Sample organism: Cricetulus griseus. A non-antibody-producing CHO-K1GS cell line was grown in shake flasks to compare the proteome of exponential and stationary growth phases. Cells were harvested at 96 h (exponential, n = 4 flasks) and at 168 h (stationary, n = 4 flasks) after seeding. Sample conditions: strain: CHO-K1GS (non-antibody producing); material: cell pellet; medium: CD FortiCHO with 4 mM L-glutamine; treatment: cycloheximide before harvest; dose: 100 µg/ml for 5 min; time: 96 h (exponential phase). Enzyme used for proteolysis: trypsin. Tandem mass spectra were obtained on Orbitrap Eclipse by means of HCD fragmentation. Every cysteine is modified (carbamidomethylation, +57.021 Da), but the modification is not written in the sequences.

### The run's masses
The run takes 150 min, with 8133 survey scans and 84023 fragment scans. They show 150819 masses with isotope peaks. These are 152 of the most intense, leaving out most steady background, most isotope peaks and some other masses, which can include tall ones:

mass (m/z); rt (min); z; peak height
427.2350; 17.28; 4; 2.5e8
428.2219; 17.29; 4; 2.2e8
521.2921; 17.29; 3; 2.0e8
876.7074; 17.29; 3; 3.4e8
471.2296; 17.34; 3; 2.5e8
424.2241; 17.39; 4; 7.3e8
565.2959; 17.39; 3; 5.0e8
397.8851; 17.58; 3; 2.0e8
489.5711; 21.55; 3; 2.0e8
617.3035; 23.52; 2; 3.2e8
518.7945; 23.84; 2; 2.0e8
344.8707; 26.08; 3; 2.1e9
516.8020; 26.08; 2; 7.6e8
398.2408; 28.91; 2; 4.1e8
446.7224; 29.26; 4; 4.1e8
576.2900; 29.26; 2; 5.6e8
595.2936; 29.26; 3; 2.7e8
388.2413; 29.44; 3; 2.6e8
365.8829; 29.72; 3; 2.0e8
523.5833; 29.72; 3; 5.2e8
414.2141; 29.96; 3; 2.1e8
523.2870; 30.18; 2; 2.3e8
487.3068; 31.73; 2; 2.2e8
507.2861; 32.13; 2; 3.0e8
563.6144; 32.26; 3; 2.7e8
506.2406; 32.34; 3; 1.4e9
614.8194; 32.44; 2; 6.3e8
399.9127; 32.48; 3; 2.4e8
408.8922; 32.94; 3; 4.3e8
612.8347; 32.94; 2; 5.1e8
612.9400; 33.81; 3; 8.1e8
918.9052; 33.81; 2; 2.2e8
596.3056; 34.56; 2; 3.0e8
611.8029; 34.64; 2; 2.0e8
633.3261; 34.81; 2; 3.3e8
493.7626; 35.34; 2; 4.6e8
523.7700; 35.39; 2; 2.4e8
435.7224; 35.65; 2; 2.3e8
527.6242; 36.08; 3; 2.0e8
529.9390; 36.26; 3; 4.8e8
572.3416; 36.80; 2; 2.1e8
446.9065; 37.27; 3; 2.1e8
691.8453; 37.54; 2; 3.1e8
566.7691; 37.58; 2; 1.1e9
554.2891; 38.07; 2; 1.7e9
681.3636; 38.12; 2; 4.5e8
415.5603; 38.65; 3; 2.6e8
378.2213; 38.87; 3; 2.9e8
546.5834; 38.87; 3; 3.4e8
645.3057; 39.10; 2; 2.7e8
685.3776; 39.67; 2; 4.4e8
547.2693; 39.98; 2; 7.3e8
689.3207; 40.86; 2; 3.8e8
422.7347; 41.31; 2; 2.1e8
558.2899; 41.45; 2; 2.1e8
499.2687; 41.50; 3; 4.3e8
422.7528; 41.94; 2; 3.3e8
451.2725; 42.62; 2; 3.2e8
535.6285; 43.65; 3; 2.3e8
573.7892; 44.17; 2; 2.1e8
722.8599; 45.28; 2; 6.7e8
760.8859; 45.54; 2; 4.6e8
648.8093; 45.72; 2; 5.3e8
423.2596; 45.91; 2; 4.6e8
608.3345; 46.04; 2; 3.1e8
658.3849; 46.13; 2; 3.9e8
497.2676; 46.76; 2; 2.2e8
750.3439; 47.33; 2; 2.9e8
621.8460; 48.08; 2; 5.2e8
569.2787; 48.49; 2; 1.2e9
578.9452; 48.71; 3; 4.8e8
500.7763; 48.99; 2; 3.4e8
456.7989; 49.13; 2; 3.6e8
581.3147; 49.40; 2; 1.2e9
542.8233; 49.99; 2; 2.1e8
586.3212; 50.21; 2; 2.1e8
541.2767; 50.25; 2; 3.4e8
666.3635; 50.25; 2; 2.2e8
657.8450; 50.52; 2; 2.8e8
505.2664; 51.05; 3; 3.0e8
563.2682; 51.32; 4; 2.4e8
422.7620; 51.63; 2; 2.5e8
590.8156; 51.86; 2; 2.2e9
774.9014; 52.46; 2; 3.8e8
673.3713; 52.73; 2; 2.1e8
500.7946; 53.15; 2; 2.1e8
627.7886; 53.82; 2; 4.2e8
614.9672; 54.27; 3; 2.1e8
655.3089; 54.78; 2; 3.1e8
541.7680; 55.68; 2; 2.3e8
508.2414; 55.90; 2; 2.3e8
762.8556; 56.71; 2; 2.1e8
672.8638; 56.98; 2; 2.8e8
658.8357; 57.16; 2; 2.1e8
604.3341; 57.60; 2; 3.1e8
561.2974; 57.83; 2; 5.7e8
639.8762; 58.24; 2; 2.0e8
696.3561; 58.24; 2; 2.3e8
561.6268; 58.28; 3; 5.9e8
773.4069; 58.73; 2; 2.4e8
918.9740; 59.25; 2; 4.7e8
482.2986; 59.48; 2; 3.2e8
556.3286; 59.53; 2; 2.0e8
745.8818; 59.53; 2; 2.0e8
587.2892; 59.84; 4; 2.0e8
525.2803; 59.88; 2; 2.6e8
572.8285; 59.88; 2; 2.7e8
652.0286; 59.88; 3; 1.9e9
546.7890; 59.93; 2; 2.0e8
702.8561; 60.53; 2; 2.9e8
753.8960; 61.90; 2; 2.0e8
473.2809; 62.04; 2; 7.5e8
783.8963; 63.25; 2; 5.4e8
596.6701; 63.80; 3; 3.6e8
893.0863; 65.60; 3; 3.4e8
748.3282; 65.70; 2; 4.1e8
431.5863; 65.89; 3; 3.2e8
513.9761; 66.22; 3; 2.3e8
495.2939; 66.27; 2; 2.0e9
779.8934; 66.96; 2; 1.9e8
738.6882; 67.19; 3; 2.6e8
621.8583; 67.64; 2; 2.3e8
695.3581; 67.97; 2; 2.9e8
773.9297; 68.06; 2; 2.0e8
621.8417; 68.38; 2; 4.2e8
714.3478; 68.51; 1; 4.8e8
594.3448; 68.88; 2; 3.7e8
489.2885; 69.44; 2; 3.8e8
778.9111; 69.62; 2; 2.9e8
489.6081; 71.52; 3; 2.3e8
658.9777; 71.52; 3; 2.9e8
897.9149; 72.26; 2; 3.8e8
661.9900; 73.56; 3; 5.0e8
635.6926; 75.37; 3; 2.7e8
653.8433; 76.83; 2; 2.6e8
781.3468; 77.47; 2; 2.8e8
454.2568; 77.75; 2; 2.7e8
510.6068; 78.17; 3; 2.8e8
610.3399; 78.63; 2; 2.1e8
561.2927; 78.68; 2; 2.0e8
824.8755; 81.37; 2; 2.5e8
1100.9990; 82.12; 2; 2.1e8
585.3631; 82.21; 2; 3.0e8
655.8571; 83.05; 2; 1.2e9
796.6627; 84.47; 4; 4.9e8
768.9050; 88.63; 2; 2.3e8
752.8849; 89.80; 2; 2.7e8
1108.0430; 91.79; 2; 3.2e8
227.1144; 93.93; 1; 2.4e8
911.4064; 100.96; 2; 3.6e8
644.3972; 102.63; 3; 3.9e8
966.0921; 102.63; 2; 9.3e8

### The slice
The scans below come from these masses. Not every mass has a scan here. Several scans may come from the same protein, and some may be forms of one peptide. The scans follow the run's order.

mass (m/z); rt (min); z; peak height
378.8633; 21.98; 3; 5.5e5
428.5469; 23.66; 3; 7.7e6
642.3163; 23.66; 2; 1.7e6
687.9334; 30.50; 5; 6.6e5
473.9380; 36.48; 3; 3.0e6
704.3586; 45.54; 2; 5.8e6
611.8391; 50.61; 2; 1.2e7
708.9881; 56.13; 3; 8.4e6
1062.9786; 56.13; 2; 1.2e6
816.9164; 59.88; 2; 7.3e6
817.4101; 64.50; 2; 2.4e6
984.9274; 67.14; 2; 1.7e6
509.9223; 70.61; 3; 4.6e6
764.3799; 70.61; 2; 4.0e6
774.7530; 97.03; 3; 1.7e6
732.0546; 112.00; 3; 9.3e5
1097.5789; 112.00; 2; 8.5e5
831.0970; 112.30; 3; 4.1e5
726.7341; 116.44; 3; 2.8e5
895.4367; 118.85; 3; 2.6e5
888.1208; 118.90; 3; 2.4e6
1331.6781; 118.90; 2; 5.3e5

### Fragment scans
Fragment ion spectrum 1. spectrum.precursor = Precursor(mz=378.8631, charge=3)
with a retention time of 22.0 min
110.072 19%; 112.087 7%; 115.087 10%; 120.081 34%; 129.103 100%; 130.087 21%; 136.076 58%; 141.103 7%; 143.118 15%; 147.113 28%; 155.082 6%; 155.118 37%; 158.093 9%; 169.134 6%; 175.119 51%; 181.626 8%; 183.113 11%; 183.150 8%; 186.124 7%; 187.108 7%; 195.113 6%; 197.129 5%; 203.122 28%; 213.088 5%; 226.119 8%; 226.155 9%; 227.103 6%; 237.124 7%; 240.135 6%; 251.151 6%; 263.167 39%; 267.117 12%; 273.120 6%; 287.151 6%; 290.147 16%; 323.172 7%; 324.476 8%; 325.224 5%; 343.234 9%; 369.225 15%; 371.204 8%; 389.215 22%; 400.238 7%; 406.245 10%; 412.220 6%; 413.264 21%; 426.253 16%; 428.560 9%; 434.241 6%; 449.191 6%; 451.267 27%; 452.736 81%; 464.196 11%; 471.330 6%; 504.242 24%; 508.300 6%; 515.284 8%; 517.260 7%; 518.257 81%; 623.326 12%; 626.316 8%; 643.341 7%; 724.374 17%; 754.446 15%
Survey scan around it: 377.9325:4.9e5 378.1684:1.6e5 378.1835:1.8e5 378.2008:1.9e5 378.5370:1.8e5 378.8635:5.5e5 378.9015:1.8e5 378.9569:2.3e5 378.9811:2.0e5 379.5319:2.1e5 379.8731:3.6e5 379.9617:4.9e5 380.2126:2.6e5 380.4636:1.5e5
Identified fragments: 175.119: y1; 369.225: y3; 263.167: y4^2; 371.204: y6^2; 452.736: y7^2; 518.257: y8^2; 158.093: y1-NH3; 508.300: y4-NH3; 623.326: y5-NH3; 724.374: y6-NH3; 203.122: a2; 112.087: immonium R-NH3; 136.076: immonium Y
Likeliest peptide: VMYTDRPPR (0.99)
From: 3'-5' exoribonuclease HELZ2 (Helz2, A0A9J7G412)

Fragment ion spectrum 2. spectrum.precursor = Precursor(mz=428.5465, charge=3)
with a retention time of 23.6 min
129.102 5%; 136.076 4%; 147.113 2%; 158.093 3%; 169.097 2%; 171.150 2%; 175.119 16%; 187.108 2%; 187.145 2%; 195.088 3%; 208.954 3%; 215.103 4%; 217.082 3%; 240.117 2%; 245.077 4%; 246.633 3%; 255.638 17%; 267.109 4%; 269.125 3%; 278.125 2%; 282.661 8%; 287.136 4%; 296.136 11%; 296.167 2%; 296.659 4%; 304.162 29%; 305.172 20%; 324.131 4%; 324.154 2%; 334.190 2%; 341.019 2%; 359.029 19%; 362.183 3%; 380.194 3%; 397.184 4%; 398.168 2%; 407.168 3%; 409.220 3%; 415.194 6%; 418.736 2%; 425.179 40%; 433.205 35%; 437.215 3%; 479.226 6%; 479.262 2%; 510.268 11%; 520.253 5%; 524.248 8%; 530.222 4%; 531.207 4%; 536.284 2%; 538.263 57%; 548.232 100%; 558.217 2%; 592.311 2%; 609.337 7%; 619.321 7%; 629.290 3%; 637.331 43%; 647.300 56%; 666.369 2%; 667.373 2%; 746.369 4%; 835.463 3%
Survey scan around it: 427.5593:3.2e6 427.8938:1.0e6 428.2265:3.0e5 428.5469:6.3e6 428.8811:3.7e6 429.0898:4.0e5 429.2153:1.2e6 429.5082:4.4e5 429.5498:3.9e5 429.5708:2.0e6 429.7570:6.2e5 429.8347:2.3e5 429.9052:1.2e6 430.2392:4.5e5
Identified fragments: 175.119: y1; 304.162: y2; 433.205: y3; 548.232: y4; 647.300: y5; 324.154: y5^2; 746.369: y6; 296.136: b3; 425.179: b4; 538.263: b5; 637.331: b6; 158.093: y1-NH3; 287.136: y2-NH3; 415.194: y3-H2O; 530.222: y4-H2O; 531.207: y4-NH3; 629.290: y5-H2O; 278.125: b3-H2O; 407.168: b4-H2O; 520.253: b5-H2O; 619.321: b6-H2O; 397.184: a4; 510.268: a5; 609.337: a6; 187.108: internal VD-CO; 195.088: internal GH; 215.103: internal VD; 217.082: internal DE-CO; 245.077: internal DE; 267.109: internal HE; 324.131: internal GHE; 362.183: internal HEI-H2O; 380.194: internal HEI; 437.215: internal GHEI; 479.262: internal HEIV
Likeliest peptide: TGHEIVVDEER (0.99)
From: Large ribosomal subunit protein uL1m (LOC100760353, A0A9J7EZS7)

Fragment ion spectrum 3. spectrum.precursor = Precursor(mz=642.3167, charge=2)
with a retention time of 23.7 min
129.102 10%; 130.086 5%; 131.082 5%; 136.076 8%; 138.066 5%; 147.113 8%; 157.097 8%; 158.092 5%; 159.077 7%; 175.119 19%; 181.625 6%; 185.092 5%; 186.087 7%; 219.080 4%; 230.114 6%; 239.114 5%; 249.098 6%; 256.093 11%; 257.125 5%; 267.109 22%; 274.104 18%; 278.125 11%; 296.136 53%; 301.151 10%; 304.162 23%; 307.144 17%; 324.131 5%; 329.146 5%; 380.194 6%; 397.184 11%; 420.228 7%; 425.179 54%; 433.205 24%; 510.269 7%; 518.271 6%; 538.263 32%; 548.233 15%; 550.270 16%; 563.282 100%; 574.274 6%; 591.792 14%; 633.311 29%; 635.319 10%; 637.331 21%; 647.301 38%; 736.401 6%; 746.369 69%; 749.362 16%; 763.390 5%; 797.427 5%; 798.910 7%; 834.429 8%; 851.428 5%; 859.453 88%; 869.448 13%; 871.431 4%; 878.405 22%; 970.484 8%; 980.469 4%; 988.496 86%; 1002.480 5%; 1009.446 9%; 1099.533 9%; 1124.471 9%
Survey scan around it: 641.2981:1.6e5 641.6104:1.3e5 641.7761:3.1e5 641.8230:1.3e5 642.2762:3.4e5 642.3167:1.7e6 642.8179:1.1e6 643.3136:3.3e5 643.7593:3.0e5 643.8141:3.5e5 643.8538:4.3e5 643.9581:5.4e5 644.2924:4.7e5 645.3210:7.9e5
The same neutral mass as scan 2, at another charge and at about the same time. Recurring here: scan 2's b5, b6, y1, y2, y3, y4, y5 and y6.
Identified fragments: 175.119: y1; 304.162: y2; 433.205: y3; 548.233: y4; 647.301: y5; 746.369: y6; 859.453: y7; 988.496: y8; 563.282: y9^2; 591.792: y10^2; 159.077: b2; 296.136: b3; 425.179: b4; 538.263: b5; 637.331: b6; 736.401: b7; 851.428: b8; 980.469: b9; 158.092: y1-NH3; 970.484: y8-H2O; 278.125: b3-H2O; 131.082: a2; 397.184: a4; 510.269: a5; 633.311: parent-H2O^2; 239.114: internal HE-CO; 249.098: internal HE-H2O; 267.109: internal HE; 324.131: internal GHE; 380.194: internal HEI
Likeliest peptide: TGHEIVVDEER (0.99)
From: Large ribosomal subunit protein uL1m (LOC100760353, A0A9J7EZS7)

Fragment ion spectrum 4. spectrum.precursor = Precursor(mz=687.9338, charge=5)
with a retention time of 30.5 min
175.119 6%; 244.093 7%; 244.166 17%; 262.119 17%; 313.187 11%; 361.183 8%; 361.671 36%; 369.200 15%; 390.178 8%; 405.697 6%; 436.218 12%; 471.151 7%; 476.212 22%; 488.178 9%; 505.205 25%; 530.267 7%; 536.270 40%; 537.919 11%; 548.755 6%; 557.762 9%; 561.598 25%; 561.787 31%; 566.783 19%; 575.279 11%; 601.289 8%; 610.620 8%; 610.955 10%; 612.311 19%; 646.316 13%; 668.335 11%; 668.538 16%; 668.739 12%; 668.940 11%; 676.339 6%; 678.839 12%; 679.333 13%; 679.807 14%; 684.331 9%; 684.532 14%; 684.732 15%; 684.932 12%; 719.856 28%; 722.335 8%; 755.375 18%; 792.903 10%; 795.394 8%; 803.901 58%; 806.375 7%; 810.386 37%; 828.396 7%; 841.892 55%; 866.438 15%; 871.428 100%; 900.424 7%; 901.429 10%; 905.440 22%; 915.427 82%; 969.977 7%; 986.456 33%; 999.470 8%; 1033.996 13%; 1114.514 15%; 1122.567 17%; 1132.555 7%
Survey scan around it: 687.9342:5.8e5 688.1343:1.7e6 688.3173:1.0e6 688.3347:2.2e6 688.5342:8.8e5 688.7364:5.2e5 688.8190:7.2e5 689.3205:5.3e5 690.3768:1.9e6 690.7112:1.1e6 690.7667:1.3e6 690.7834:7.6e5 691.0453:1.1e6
Identified fragments: 175.119: y1; 369.200: y3; 810.386: y8; 405.697: y8^2; 1122.567: y11; 561.787: y11^2; 612.311: y12^2; 676.339: y13^2; 719.856: y14^2; 755.375: y15^2; 803.901: y16^2; 536.270: y16^3; 969.977: y20^2; 1033.996: y22^2; 905.440: y28^3; 722.335: b5; 361.671: b5^2; 806.375: b15^2; 537.919: b15^3; 841.892: b16^2; 561.598: b16^3; 915.427: b17^2; 610.620: b17^3; 999.470: b19^2; 795.394: y16-NH3^2; 575.279: b4-H2O; 792.903: b16-H3PO4^2; 866.438: b17-H3PO4^2; 668.335: parent-H3PO4^5; 684.331: parent-H2O^5; 684.532: parent-NH3^5; 244.093: internal EN; 313.187: internal PSK; 610.955: b17^3+i; 668.538: parent-H3PO4^5+i; 668.739: parent-H3PO4^5+2i; 668.940: parent-H3PO4^5+3i; 684.732: parent-NH3^5+i; 684.932: parent-NH3^5+2i
Likeliest peptide: RRS(+79.97)LEPAENVHGAGGAFPASQTPSKPASADGHR (0.85)
From: Tyrosine-protein kinase (Src, A0A9J7GY37)

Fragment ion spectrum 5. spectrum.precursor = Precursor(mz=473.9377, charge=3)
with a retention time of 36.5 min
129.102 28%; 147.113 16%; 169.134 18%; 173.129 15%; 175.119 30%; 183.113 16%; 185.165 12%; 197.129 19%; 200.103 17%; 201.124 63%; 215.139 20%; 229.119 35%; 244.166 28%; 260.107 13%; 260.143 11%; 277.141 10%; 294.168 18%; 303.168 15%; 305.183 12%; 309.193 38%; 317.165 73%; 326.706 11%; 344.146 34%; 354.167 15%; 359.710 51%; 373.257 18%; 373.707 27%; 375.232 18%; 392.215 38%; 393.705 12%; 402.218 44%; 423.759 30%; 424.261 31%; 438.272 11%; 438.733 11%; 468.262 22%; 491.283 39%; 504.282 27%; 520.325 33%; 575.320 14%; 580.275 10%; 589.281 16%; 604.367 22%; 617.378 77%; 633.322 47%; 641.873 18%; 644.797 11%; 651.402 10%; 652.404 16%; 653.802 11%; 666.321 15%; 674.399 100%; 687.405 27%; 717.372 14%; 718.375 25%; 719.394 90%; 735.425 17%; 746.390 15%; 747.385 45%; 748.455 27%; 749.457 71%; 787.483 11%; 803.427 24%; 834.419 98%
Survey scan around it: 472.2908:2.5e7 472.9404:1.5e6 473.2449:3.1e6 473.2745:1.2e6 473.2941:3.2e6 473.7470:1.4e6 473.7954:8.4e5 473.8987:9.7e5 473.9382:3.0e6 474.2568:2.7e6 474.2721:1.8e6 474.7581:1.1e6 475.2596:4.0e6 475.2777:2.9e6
Identified fragments: 175.119: y1; 373.257: y3; 520.325: y4; 617.378: y5; 309.193: y5^2; 674.399: y6; 787.483: y7; 641.873: y11^2; 294.168: b2; 260.143: b4^2; 633.322: b5; 317.165: b5^2; 373.707: b6^2; 803.427: b7; 402.218: b7^2; 277.141: b2-NH3; 393.705: b7-NH3^2; 468.262: parent-NH3^3
Likeliest peptide: HRPQNLGPFVVR (0.99)
From: Large ribosomal subunit protein uL1m (LOC100760353, A0A9J7EZS7)
Probable co-eluting peptide: LDDLVSTGK (2+, m/z 474.26): 147.113: y1; 229.119: b2; 305.183: y3; 344.146: b3; 392.215: y4; 491.283: y5; 604.367: y6; 719.394: y7; 834.419: y8

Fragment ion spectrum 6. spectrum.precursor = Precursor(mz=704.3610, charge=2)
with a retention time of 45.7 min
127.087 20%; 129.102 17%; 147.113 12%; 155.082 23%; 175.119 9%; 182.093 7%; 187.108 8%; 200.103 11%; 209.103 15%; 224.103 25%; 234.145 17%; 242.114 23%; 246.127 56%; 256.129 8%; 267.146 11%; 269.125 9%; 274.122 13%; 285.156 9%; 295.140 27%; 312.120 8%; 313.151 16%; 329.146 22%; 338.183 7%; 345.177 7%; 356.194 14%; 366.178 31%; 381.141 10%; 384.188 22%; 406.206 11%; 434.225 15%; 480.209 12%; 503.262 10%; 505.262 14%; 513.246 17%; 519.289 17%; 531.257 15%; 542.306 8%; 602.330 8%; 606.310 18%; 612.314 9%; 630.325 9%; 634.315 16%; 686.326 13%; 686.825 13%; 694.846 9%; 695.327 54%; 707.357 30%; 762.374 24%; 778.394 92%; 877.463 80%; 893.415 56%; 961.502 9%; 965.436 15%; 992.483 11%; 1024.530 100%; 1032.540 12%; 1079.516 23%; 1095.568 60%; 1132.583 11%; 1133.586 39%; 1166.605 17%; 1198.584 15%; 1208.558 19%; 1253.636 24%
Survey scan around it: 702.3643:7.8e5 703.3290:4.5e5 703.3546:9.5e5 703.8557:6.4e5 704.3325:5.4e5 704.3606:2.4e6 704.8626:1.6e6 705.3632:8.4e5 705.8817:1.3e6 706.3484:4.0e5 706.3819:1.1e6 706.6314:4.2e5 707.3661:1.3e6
Identified fragments: 147.113: y1; 234.145: y2; 434.225: y4; 505.262: y5; 606.310: y6; 707.357: y7; 778.394: y8; 877.463: y9; 1024.530: y10; 1095.568: y11; 1166.605: y12; 1253.636: y13; 155.082: b2; 242.114: b3; 313.151: b4; 384.188: b5; 531.257: b6; 630.325: b7; 129.102: y1-H2O; 345.177: y3-H2O; 224.103: b3-H2O; 295.140: b4-H2O; 366.178: b5-H2O; 513.246: b6-H2O; 612.314: b7-H2O; 127.087: a2; 285.156: a4; 356.194: a5; 503.262: a6; 602.330: a7; 256.129: internal PSA
Likeliest peptide: GPSAAFVATTAAESK (0.99)
From: Tyrosine-protein kinase (Src, A0A9J7GY37)

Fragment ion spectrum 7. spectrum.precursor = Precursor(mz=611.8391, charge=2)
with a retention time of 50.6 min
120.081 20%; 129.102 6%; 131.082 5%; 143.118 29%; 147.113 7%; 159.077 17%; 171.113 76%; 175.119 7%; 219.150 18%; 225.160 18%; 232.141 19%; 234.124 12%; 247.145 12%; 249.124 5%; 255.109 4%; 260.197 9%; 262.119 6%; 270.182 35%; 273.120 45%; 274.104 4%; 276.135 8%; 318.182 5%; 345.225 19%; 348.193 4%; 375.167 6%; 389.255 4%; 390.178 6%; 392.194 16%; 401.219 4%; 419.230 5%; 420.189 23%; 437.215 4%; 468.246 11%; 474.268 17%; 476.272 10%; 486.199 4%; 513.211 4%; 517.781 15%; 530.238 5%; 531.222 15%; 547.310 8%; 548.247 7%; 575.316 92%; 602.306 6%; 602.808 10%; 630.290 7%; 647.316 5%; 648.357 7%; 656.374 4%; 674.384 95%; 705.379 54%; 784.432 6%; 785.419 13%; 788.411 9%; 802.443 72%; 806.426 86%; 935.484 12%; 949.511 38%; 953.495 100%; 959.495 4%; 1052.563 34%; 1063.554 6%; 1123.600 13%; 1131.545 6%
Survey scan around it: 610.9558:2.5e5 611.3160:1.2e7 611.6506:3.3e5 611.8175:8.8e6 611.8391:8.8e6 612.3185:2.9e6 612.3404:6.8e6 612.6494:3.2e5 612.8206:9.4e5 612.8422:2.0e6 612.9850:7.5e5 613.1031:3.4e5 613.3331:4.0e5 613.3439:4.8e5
Identified fragments: 147.113: y1; 260.197: y2; 476.272: y4; 547.310: y5; 648.357: y6; 705.379: y7; 806.426: y8; 953.495: y9; 1052.563: y10; 1123.600: y11; 171.113: b2; 270.182: b3; 575.316: b6; 129.102: y1-H2O; 788.411: y8-H2O; 935.484: y9-H2O; 468.246: y9-H2O^2; 517.781: y10-H2O^2; 143.118: a2; 219.150: internal VF-CO; 247.145: internal VF; 249.124: internal FT; 318.182: internal AVF; 348.193: internal VFT; 419.230: internal AVFT; 120.081: immonium F
Likeliest peptide: VAVFTGTASEIK (0.99)
From: Large ribosomal subunit protein uL1m (LOC100760353, A0A9J7EZS7)
Probable co-eluting peptide: TGNFQVTELGR (2+, m/z 611.32): 159.077: b2; 175.119: y1; 232.141: y2; 273.120: b3; 345.225: y3; 420.189: b4; 474.268: y4; 548.247: b5; 647.316: b6; 674.384: y6; 802.443: y7; 949.511: y8; 1063.554: y9

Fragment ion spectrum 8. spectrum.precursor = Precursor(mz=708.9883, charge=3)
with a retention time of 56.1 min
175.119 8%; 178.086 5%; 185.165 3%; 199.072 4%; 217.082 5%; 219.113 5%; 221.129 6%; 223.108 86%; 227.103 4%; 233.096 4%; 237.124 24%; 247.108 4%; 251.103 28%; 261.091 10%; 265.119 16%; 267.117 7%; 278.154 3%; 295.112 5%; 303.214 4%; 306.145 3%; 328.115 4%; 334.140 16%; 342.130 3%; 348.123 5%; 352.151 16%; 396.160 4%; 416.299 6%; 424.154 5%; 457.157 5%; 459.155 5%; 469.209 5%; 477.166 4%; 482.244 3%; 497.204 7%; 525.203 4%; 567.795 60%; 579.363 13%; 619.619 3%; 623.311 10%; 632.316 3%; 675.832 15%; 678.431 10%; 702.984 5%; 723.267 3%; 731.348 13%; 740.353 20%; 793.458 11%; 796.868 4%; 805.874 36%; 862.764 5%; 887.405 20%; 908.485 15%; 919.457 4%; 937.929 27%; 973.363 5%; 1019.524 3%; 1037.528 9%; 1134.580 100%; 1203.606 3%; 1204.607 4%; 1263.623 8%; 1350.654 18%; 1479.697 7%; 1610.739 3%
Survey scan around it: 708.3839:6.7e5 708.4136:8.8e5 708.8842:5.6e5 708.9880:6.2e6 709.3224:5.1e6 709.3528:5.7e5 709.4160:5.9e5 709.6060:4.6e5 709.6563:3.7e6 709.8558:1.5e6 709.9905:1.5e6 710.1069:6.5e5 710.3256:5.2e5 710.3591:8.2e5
Identified fragments: 175.119: y1; 303.214: y2; 416.299: y3; 579.363: y4; 678.431: y5; 793.458: y6; 908.485: y7; 1037.528: y8; 1134.580: y9; 567.795: y9^2; 1263.623: y10; 632.316: y10^2; 1350.654: y11; 675.832: y11^2; 1479.697: y12; 740.353: y12^2; 1610.739: y13; 805.874: y13^2; 887.405: y14^2; 937.929: y15^2; 251.103: b2; 352.151: b3; 1019.524: y8-H2O; 623.311: y10-H2O^2; 731.348: y12-H2O^2; 796.868: y13-H2O^2; 233.096: b2-H2O; 334.140: b3-H2O; 497.204: b4-H2O; 973.363: b8-H2O; 223.108: a2; 702.984: parent-H2O^3; 199.072: internal ES-H2O; 217.082: internal ES; 227.103: internal EP; 237.124: internal YT-CO; 247.108: internal YT-H2O; 261.091: internal ME; 265.119: internal YT; 267.117: internal YM-CO; 295.112: internal YM; 342.130: internal PED; 348.123: internal MES; 396.160: internal TYM; 424.154: internal YME; 457.157: internal PEDD; 477.166: internal MESE; 525.203: internal TYME
Likeliest peptide: SYTYMESEPEDDVYLKR (0.99)
From: Large ribosomal subunit protein uL1m (LOC100760353, A0A9J7EZS7)

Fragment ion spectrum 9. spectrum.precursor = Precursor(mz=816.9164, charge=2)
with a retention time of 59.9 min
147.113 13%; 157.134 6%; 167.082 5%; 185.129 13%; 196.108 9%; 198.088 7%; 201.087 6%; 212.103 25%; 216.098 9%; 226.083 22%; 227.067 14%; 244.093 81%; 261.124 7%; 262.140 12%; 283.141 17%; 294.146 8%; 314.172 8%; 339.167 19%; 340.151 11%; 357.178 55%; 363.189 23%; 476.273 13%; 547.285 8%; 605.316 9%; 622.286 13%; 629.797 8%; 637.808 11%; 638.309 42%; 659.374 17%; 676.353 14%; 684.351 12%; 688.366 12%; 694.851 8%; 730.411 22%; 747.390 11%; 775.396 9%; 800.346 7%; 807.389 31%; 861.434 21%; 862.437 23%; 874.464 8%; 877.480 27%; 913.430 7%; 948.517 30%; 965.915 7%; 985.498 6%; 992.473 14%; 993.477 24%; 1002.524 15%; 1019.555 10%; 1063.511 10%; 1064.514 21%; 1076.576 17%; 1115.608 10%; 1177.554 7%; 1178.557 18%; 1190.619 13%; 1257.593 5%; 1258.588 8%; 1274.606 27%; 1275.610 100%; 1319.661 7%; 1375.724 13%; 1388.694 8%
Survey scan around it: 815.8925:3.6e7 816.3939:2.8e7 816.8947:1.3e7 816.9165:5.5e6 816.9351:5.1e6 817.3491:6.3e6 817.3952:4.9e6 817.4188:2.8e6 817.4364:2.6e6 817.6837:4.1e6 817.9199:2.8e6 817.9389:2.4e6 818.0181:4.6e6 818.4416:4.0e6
Identified fragments: 147.113: y1; 659.374: y7; 730.411: y8; 877.480: y9; 948.517: y10; 1019.555: y11; 1076.576: y12; 1190.619: y13; 1319.661: y14; 185.129: b2; 314.172: b3; 1002.524: y11-NH3; 157.134: a2
Likeliest peptide: IAEENGAAFAGGADLVK (0.99)
From: Large ribosomal subunit protein uL1m (LOC100760353, A0A9J7EZS7)
Probable co-eluting peptide: QDLPNAMNAAEITDK (2+, m/z 815.89): 244.093: b2; 262.140: y2; 357.178: b3; 363.189: y3; 476.273: y4; 605.316: y5; 676.353: y6; 747.390: y7; 861.434: y8; 992.473: y9; 1063.511: y10; 1177.554: y11; 1274.606: y12

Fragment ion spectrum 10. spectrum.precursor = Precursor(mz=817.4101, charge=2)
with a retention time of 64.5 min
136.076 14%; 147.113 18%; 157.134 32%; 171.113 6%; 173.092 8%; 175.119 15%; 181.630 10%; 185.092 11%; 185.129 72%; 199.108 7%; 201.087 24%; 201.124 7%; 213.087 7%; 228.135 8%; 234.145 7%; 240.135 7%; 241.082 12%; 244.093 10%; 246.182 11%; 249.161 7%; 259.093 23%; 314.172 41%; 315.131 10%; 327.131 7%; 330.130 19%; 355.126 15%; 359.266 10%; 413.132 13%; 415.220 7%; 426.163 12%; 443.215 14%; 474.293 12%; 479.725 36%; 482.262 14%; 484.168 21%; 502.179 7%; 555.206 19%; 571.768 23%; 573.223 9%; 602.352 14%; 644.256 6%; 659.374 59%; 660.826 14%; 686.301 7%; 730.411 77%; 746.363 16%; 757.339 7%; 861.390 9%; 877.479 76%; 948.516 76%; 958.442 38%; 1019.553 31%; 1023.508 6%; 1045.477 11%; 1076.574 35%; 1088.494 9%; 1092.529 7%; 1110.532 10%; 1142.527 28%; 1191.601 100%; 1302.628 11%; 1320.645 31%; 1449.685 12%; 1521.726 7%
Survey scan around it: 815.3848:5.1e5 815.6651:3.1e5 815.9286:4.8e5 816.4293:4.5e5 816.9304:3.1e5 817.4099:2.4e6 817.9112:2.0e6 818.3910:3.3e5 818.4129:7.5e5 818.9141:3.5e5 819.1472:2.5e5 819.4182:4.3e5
Against scan 9, this peptide measures about 0.99 Da heavier. Recurring here: that scan's b3, y1, y7, y8, y9, y10, y11 and y12. Shifted by that mass: that scan's y13 to 1191.601, y14 to 1320.645.
Identified fragments: 147.113: y1; 246.182: y2; 359.266: y3; 474.293: y4; 602.352: y6; 659.374: y7; 730.411: y8; 877.479: y9; 948.516: y10; 1019.553: y11; 1076.574: y12; 1191.601: y13; 1320.645: y14; 660.826: y14^2; 1449.685: y15; 185.129: b2; 314.172: b3; 443.215: b4; 686.301: b7; 757.339: b8; 1302.628: y14-H2O; 157.134: a2; 415.220: a4; 173.092: internal AE-CO; 201.087: internal AE; 241.082: internal EE-H2O; 244.093: internal N(+0.98)GA; 259.093: internal EE; 315.131: internal N(+0.98)GAA; 330.130: internal AEE
Likeliest peptide: IAEEN(+0.98)GAAFAGGADLVK (0.99)
From: Large ribosomal subunit protein uL1m (LOC100760353, A0A9J7EZS7)

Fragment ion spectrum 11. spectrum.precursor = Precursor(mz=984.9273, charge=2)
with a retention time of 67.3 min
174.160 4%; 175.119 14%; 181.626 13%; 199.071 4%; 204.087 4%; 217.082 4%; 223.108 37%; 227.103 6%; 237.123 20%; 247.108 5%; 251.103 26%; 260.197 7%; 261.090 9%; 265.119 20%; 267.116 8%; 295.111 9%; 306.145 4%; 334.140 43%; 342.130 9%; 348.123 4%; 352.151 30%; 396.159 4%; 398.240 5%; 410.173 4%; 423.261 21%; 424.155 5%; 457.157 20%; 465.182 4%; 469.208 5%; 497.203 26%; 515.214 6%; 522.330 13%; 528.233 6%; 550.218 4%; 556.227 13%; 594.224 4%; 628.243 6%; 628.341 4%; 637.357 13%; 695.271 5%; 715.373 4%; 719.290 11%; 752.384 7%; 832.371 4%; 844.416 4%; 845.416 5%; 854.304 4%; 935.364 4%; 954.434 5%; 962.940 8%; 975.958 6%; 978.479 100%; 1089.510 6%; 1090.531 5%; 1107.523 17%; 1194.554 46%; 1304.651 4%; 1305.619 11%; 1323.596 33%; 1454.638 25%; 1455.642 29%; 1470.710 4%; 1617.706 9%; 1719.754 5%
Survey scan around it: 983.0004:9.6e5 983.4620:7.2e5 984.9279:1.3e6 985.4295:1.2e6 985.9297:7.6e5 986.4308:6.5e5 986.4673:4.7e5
Relative to scan 8, this peptide measures about 156.10 Da lighter. Shared peaks include that scan's b2 and b3. Shifted by that mass: scan 8's y3 to 260.197 (y2 here), y4 to 423.261 (y3 here), y5 to 522.330 (y4 here), y6 to 637.357 (y5 here), y7 to 752.384 (y6 here).
Identified fragments: 260.197: y2; 423.261: y3; 522.330: y4; 637.357: y5; 752.384: y6; 978.479: y8; 1107.523: y9; 1194.554: y10; 1323.596: y11; 1454.638: y12; 1617.706: y13; 251.103: b2; 352.151: b3; 515.214: b4; 1089.510: y9-H2O; 334.140: b3-H2O; 497.203: b4-H2O; 628.243: b5-H2O; 223.108: a2; 199.071: internal ES-H2O; 217.082: internal ES; 227.103: internal EP; 237.123: internal YT-CO; 247.108: internal YT-H2O; 261.090: internal ME; 265.119: internal YT; 267.116: internal YM-CO; 295.111: internal YM; 342.130: internal PED; 348.123: internal MES; 396.159: internal TYM; 424.155: internal YME; 457.157: internal PEDD; 556.227: internal PEDDV; 719.290: internal PEDDVY; 1455.642: y12+i
Likeliest peptide: SYTYMESEPEDDVYLK (0.99)
From: Large ribosomal subunit protein uL1m (LOC100760353, A0A9J7EZS7)

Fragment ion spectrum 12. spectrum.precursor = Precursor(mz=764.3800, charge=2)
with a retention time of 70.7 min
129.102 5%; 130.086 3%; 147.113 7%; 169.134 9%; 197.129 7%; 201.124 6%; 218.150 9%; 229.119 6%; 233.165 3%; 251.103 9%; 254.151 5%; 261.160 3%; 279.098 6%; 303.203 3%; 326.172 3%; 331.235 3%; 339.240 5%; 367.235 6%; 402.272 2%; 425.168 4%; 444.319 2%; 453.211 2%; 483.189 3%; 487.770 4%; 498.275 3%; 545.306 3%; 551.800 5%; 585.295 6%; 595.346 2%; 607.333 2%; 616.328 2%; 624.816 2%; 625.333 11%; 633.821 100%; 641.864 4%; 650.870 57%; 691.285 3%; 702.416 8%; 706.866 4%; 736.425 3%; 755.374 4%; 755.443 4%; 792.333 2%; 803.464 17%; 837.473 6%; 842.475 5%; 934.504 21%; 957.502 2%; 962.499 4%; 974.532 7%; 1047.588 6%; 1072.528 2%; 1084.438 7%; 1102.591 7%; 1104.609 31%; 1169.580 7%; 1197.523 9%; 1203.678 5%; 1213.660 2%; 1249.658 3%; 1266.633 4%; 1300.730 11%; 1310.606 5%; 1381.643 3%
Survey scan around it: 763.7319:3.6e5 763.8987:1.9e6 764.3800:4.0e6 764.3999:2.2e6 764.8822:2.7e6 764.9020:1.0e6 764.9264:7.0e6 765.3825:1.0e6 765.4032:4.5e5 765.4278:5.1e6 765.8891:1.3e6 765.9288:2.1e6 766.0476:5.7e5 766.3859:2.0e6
Identified fragments: 147.113: y1; 218.150: y2; 331.235: y3; 444.319: y4; 736.425: y6; 837.473: y7; 974.532: y8; 487.770: y8^2; 1102.591: y10; 551.800: y10^2; 1249.658: y11; 625.333: y11^2; 706.866: y12^2; 279.098: b2; 483.189: b4; 691.285: b6; 792.333: b7; 1084.438: b9; 1197.523: b10; 1310.606: b11; 1381.643: b12; 129.102: y1-H2O; 130.086: y1-NH3; 201.124: y2-NH3; 957.502: y8-NH3; 616.328: y11-H2O^2; 251.103: a2; 755.374: parent-H2O^2
Likeliest peptide: DYFGAHTYELLAK (0.90)
From: 6-phosphogluconate dehydrogenase, decarboxylating (Pgd, A0A8C2LHM0)
Probable co-eluting peptide: VEPVGLMTGSGVVGVK (2+, m/z 764.93): 229.119: b2; 303.203: y3; 326.172: b3; 402.272: y4; 595.346: b6; 702.416: y8; 803.464: y9; 934.504: y10; 1047.588: y11; 1104.609: y12; 1203.678: y13; 1300.730: y14

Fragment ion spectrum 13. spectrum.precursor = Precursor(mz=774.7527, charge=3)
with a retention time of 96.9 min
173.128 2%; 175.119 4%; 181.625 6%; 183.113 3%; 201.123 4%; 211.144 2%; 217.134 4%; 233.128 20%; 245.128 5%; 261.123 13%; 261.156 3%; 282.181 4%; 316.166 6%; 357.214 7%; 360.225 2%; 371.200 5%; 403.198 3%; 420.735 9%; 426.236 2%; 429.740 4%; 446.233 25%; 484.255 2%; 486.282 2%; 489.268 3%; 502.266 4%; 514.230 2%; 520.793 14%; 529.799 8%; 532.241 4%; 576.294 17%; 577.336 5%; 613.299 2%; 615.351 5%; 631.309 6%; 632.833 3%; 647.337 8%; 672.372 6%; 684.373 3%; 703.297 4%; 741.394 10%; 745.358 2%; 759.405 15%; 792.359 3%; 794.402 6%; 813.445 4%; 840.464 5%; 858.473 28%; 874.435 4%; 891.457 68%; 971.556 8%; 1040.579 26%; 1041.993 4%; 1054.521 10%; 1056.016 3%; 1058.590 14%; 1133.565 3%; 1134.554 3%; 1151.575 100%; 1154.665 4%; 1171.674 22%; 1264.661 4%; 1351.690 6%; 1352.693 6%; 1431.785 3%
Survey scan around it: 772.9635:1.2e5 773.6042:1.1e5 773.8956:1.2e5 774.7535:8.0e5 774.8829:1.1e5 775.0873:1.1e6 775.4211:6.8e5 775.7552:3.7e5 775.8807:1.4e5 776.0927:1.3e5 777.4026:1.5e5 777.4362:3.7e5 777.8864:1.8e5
Identified fragments: 261.156: y2; 360.225: y3; 489.268: y4; 576.294: y5; 647.337: y6; 794.402: y7; 891.457: y8; 446.233: y8^2; 1054.521: y9; 1151.575: y10; 1264.661: y11; 632.833: y11^2; 1351.690: y12; 357.214: b3; 672.372: b6; 759.405: b7; 858.473: b8; 429.740: b8^2; 971.556: b9; 486.282: b9^2; 1058.590: b10; 529.799: b10^2; 1171.674: b11; 1431.785: b13; 874.435: y8-NH3; 1133.565: y10-H2O; 1134.554: y10-NH3; 211.144: b2-NH3; 741.394: b7-H2O; 371.200: b7-H2O^2; 840.464: b8-H2O; 420.735: b8-H2O^2; 1040.579: b10-H2O; 520.793: b10-H2O^2; 577.336: b11-H2O^2; 173.128: internal IS-CO; 183.113: internal IS-H2O; 201.123: internal IS; 217.134: internal PF-CO; 233.128: internal PY-CO; 245.128: internal PF; 261.123: internal PY; 316.166: internal PFA; 403.198: internal PFAS; 502.266: internal PFASV; 532.241: internal PFASE; 615.351: internal PFASVI; 631.309: internal PFASEV; 1352.693: y12+i
Likeliest peptide: KVEPFASVISLPYPFASEVNK (0.99)
From: Large ribosomal subunit protein uL1m (LOC100760353, A0A9J7EZS7)

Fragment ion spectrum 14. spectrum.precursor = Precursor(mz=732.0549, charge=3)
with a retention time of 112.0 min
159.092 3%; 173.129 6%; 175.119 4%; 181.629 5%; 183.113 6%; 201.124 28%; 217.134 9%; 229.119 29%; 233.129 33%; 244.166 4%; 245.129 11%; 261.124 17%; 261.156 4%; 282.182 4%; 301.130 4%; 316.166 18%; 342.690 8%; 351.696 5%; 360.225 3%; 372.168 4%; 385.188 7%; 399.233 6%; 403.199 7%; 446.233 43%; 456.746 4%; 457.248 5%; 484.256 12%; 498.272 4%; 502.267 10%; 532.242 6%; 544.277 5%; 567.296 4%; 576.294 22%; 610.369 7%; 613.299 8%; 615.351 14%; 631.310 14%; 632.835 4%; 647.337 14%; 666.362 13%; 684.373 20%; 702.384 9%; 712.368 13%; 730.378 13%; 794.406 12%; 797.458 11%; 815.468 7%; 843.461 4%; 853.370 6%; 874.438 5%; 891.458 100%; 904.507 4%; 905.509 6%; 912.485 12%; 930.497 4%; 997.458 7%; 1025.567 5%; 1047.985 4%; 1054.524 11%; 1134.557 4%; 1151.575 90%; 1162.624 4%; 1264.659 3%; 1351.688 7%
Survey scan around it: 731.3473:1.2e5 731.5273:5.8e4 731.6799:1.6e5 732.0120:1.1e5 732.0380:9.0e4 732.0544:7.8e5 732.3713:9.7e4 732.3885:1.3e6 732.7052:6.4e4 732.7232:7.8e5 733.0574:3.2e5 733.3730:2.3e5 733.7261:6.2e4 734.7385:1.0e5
Against scan 13, the neutral mass is about 128.09 Da lighter. Shared peaks include that scan's y7, y8, y8^2, y9, y10, y11, y11^2 and y12. Moved by the same mass: that scan's b3 to 229.119 (b2 here), b6 to 544.277 (b5 here), b7 to 631.310 (b6 here), b8 to 730.378 (b7 here), b9 to 843.461 (b8 here).
Identified fragments: 261.156: y2; 360.225: y3; 576.294: y5; 647.337: y6; 794.406: y7; 891.458: y8; 446.233: y8^2; 1054.524: y9; 1151.575: y10; 1264.659: y11; 632.835: y11^2; 1351.688: y12; 229.119: b2; 544.277: b5; 631.310: b6; 730.378: b7; 843.461: b8; 930.497: b9; 874.438: y8-NH3; 1134.557: y10-NH3; 613.299: b6-H2O; 712.368: b7-H2O; 912.485: b9-H2O; 1025.567: b10-H2O; 201.124: a2; 702.384: a7; 815.468: a8; 217.134: internal PF-CO; 233.129: internal PY-CO; 245.129: internal PF; 261.124: internal PY; 316.166: internal PFA; 403.199: internal PFAS; 502.267: internal PFASV; 532.242: internal PFASE; 615.351: internal PFASVI
Likeliest peptide: VEPFASVISLPYPFASEVNK (0.99)
From: Large ribosomal subunit protein uL1m (LOC100760353, A0A9J7EZS7)

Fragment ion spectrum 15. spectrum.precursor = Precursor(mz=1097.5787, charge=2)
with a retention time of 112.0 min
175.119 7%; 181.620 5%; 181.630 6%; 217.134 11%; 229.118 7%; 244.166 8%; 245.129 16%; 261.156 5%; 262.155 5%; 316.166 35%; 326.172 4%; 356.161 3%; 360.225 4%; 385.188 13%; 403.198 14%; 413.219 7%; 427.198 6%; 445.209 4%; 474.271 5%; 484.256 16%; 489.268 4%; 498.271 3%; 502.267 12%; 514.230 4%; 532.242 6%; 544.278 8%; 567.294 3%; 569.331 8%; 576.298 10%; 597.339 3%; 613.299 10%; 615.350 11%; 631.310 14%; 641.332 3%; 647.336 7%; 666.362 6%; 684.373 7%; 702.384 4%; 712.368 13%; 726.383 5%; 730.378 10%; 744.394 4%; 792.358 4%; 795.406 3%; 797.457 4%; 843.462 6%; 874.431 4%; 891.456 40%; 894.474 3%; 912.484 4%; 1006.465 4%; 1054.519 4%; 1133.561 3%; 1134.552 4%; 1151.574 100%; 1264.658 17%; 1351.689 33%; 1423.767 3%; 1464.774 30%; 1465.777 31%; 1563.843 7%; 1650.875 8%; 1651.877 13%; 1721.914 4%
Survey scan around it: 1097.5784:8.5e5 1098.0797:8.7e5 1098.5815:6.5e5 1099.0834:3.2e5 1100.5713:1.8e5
The same neutral mass as scan 14, in a different charge state and at about the same time. Shared peaks include scan 14's y3, y5, y6, y8, y9, y10, y11 and y12.
Identified fragments: 261.156: y2; 360.225: y3; 489.268: y4; 576.298: y5; 647.336: y6; 891.456: y8; 1054.519: y9; 1151.574: y10; 1264.658: y11; 1351.689: y12; 1464.774: y13; 1563.843: y14; 1650.875: y15; 1721.914: y16; 229.118: b2; 326.172: b3; 544.278: b5; 631.310: b6; 730.378: b7; 843.462: b8; 874.431: y8-NH3; 1133.561: y10-H2O; 1134.552: y10-NH3; 613.299: b6-H2O; 712.368: b7-H2O; 912.484: b9-H2O; 702.384: a7; 217.134: internal PF-CO; 245.129: internal PF; 316.166: internal PFA; 403.198: internal PFAS; 445.209: internal EPFA; 502.267: internal PFASV; 532.242: internal PFASE; 615.350: internal PFASVI; 1465.777: y13+i; 1651.877: y15+i
Likeliest peptide: VEPFASVISLPYPFASEVNK (0.99)
From: Large ribosomal subunit protein uL1m (LOC100760353, A0A9J7EZS7)

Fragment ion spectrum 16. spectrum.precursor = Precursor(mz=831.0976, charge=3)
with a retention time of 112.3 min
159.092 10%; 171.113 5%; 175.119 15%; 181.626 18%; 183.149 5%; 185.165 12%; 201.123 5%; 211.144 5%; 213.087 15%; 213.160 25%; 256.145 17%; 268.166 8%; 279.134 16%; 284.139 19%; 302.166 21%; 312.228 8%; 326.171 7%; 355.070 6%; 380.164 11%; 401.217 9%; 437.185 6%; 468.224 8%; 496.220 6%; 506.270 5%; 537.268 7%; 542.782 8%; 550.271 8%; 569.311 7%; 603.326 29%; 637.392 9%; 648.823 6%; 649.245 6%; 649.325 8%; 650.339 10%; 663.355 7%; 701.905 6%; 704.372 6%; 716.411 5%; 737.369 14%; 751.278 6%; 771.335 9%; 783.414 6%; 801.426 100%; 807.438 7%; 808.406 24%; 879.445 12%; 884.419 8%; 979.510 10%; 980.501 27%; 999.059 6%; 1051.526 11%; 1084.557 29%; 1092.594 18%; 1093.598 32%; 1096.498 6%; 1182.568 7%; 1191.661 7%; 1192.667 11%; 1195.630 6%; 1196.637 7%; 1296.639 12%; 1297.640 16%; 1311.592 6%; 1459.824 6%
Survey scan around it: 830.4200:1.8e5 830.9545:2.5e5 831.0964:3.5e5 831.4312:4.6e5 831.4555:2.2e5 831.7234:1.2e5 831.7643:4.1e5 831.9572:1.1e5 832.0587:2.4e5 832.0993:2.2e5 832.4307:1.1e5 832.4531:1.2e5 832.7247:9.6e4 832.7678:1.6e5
Identified fragments: 175.119: y1; 506.270: y4; 603.326: y5; 302.166: y5^2; 704.372: y6; 801.426: y7; 401.217: y7^2; 1084.557: y9; 542.782: y9^2; 1296.639: y11; 648.823: y11^2; 213.160: b2; 312.228: b3; 637.392: b6; 1195.630: b11; 783.414: y7-H2O; 1182.568: y10-NH3; 185.165: a2; 183.149: internal LP-CO; 201.123: internal SL; 211.144: internal LP; 213.087: internal PD; 256.145: internal PW-CO; 284.139: internal PW; 326.171: internal PDL; 496.220: internal PDPW; 159.092: immonium W; 649.325: y11^2+i; 1196.637: b11+i; 1297.640: y11+i
Likeliest peptide: LVVPDLPTCSLPDPWPTPPSFR (0.90)
From: 3'-5' exoribonuclease HELZ2 (Helz2, A0A9J7G412)

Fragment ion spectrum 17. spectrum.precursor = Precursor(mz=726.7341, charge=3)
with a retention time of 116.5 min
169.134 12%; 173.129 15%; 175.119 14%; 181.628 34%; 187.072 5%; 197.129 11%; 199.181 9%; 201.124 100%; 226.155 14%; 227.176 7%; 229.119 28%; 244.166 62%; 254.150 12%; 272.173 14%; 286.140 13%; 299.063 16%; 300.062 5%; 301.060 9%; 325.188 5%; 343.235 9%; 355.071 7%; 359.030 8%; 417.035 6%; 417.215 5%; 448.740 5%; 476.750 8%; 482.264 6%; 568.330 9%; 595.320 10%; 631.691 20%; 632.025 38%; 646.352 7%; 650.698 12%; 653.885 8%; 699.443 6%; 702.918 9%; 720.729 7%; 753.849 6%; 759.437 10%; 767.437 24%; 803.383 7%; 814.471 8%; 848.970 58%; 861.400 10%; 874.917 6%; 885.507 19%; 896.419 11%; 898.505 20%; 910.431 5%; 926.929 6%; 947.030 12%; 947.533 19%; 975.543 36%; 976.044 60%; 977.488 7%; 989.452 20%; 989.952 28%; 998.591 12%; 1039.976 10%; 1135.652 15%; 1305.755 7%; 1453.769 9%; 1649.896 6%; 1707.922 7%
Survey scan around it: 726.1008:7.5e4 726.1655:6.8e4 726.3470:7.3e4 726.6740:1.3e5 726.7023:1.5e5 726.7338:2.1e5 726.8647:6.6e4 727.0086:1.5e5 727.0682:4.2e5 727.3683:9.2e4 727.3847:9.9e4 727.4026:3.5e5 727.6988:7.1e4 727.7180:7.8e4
Identified fragments: 244.166: y2; 343.235: y3; 699.443: y7; 814.471: y8; 885.507: y9; 998.591: y10; 1135.652: y11; 568.330: y11^2; 1305.755: y13; 702.918: y14^2; 767.437: y15^2; 848.970: y16^2; 898.505: y17^2; 947.030: y18^2; 631.691: y18^3; 975.543: y19^2; 650.698: y19^3; 229.119: b2; 286.140: b3; 482.264: b5; 226.155: y2-H2O; 201.124: a2; 720.729: parent-H2O^3; 169.134: internal PV-CO; 187.072: internal AD; 197.129: internal PV; 254.150: internal GPV; 417.215: internal GPVY; 632.025: y18^3+i; 947.533: y18^2+i; 976.044: y19^2+i
Likeliest peptide: DLGPVYEVAVHIADVASVVPK (0.99)
From: 3'-5' exoribonuclease HELZ2 (Helz2, A0A9J7G412)

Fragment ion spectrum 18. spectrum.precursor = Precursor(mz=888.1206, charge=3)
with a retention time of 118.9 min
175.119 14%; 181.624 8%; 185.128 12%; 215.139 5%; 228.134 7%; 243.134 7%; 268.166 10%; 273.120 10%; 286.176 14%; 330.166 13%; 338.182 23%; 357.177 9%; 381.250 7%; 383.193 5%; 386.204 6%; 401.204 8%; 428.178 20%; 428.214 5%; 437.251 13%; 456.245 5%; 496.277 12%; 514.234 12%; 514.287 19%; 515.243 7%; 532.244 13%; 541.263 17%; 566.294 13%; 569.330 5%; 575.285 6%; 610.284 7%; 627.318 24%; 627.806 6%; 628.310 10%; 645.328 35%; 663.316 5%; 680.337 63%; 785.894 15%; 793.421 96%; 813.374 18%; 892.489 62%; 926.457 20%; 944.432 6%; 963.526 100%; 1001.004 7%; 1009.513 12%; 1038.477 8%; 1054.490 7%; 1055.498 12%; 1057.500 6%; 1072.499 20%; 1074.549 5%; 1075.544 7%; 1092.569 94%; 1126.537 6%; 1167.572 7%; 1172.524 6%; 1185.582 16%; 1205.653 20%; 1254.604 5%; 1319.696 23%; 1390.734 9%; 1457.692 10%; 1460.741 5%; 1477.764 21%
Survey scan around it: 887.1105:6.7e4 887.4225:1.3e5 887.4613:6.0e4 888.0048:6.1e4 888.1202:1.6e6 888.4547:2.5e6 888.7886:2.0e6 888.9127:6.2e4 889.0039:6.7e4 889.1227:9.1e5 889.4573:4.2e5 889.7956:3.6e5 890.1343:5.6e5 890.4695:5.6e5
Identified fragments: 175.119: y1; 338.182: y2; 437.251: y3; 566.294: y4; 680.337: y5; 793.421: y6; 892.489: y7; 963.526: y8; 1092.569: y9; 1205.653: y10; 1319.696: y11; 1390.734: y12; 1477.764: y13; 1009.513: y18^2; 185.128: b2; 286.176: b3; 514.287: b5; 645.328: b6; 944.432: b9; 1072.499: b10; 1185.582: b11; 1457.692: b14; 663.316: y5-NH3; 1074.549: y9-H2O; 1075.544: y9-NH3; 1460.741: y13-NH3; 1001.004: y18-NH3^2; 268.166: b3-H2O; 381.250: b4-H2O; 496.277: b5-H2O; 627.318: b6-H2O; 1054.490: b10-H2O; 1167.572: b11-H2O; 1254.604: b12-H2O; 215.139: internal TL; 228.134: internal NL; 243.134: internal LE; 273.120: internal SAN; 330.166: internal TLD; 357.177: internal DQI; 386.204: internal ISAN; 401.204: internal ATLD; 428.178: internal PSDQ; 428.214: internal ANLE; 456.245: internal VINE; 541.263: internal PSDQI
Likeliest peptide: IATLDMPSDQISANLEAVINEVYR (0.99)
From: Large ribosomal subunit protein uL1m (LOC100760353, A0A9J7EZS7)

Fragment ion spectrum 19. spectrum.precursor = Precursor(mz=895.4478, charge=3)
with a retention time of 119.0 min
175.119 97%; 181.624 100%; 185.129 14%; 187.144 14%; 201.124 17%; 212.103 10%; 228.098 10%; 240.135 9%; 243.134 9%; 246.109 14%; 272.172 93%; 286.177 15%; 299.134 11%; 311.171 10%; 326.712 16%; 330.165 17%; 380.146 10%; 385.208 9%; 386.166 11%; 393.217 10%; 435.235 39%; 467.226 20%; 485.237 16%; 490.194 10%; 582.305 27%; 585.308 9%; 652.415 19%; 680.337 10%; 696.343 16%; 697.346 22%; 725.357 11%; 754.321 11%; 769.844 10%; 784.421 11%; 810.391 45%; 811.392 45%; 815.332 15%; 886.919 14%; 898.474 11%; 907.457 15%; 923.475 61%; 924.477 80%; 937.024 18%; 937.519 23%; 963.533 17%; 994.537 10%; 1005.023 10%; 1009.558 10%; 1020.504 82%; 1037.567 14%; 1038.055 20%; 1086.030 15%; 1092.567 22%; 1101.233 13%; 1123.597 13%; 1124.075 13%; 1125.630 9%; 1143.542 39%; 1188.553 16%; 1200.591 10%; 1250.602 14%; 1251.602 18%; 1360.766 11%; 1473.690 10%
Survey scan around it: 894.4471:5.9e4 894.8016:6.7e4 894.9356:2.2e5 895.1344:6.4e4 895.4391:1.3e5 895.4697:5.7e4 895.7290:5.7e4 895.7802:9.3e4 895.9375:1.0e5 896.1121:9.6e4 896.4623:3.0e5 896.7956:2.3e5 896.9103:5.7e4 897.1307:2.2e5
Identified fragments: 175.119: y1; 680.337: y5; 963.533: y8; 1092.567: y9; 1020.504: y18^2; 1086.030: y19^2; 1143.542: y20^2; 1250.602: y22^2; 185.129: b2; 286.177: b3; 330.165: internal TLD
Likeliest peptide: IATLDMPSDQISANLEAVINEVYR and a sodium ion in place of a proton (+21.982 Da), position not fixed by the fragments (0.40)
From: Large ribosomal subunit protein uL1m (LOC100760353, A0A9J7EZS7), if the peptide is right

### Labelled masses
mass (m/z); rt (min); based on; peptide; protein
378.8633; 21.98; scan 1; VMYTDRPPR; Helz2
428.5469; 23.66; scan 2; TGHEIVVDEER; Large ribosomal subunit protein uL1m (A0A9J7EZS7)
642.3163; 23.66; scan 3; TGHEIVVDEER; Large ribosomal subunit protein uL1m (A0A9J7EZS7)
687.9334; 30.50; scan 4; RRS(+79.97)LEPAENVHGAGGAFPASQTPSKPASADGHR; Src
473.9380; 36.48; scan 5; HRPQNLGPFVVR; Large ribosomal subunit protein uL1m (A0A9J7EZS7)
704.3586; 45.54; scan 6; GPSAAFVATTAAESK; Src
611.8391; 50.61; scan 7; VAVFTGTASEIK; Large ribosomal subunit protein uL1m (A0A9J7EZS7)
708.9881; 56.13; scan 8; SYTYMESEPEDDVYLKR; Large ribosomal subunit protein uL1m (A0A9J7EZS7)
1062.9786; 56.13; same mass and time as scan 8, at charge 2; SYTYMESEPEDDVYLKR; Large ribosomal subunit protein uL1m (A0A9J7EZS7)
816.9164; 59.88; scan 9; IAEENGAAFAGGADLVK; Large ribosomal subunit protein uL1m (A0A9J7EZS7)
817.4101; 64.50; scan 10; IAEEN(+0.98)GAAFAGGADLVK; Large ribosomal subunit protein uL1m (A0A9J7EZS7)
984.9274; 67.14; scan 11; SYTYMESEPEDDVYLK; Large ribosomal subunit protein uL1m (A0A9J7EZS7)
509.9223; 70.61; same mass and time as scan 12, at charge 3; DYFGAHTYELLAK; Pgd
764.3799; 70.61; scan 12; DYFGAHTYELLAK; Pgd
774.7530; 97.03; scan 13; KVEPFASVISLPYPFASEVNK; Large ribosomal subunit protein uL1m (A0A9J7EZS7)
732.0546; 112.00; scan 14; VEPFASVISLPYPFASEVNK; Large ribosomal subunit protein uL1m (A0A9J7EZS7)
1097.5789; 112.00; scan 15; VEPFASVISLPYPFASEVNK; Large ribosomal subunit protein uL1m (A0A9J7EZS7)
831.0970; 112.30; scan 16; LVVPDLPTCSLPDPWPTPPSFR; Helz2
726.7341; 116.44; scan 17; DLGPVYEVAVHIADVASVVPK; Helz2
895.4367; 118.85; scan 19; IATLDMPSDQISANLEAVINEVYR, carrying a sodium ion in place of a proton (+21.982 Da) at an undetermined site (only a guess); Large ribosomal subunit protein uL1m (A0A9J7EZS7), if the peptide is right
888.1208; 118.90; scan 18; IATLDMPSDQISANLEAVINEVYR; Large ribosomal subunit protein uL1m (A0A9J7EZS7)
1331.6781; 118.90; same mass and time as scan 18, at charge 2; IATLDMPSDQISANLEAVINEVYR; Large ribosomal subunit protein uL1m (A0A9J7EZS7)

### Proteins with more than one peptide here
- Scans 1, 16 and 17: 3 peptides of 3'-5' exoribonuclease HELZ2 (Helz2, A0A9J7G412). These scans cover residues 739-760, 849-857 and 1598-1618 of its 2914 residues.
- Scans 2, 3, 5, 7, 8, 9, 10, 11, 13, 14, 15 and 18: 9 peptides of Large ribosomal subunit protein uL1m (LOC100760353, A0A9J7EZS7). These scans cover residues 83-99, 145-194, 248-258 and 266-301 of its 330 residues. Scan 19 may belong here too.
- Scans 4 and 6: 2 peptides of Tyrosine-protein kinase (Src, A0A9J7GY37). These scans cover residues 15-62 of its 554 residues.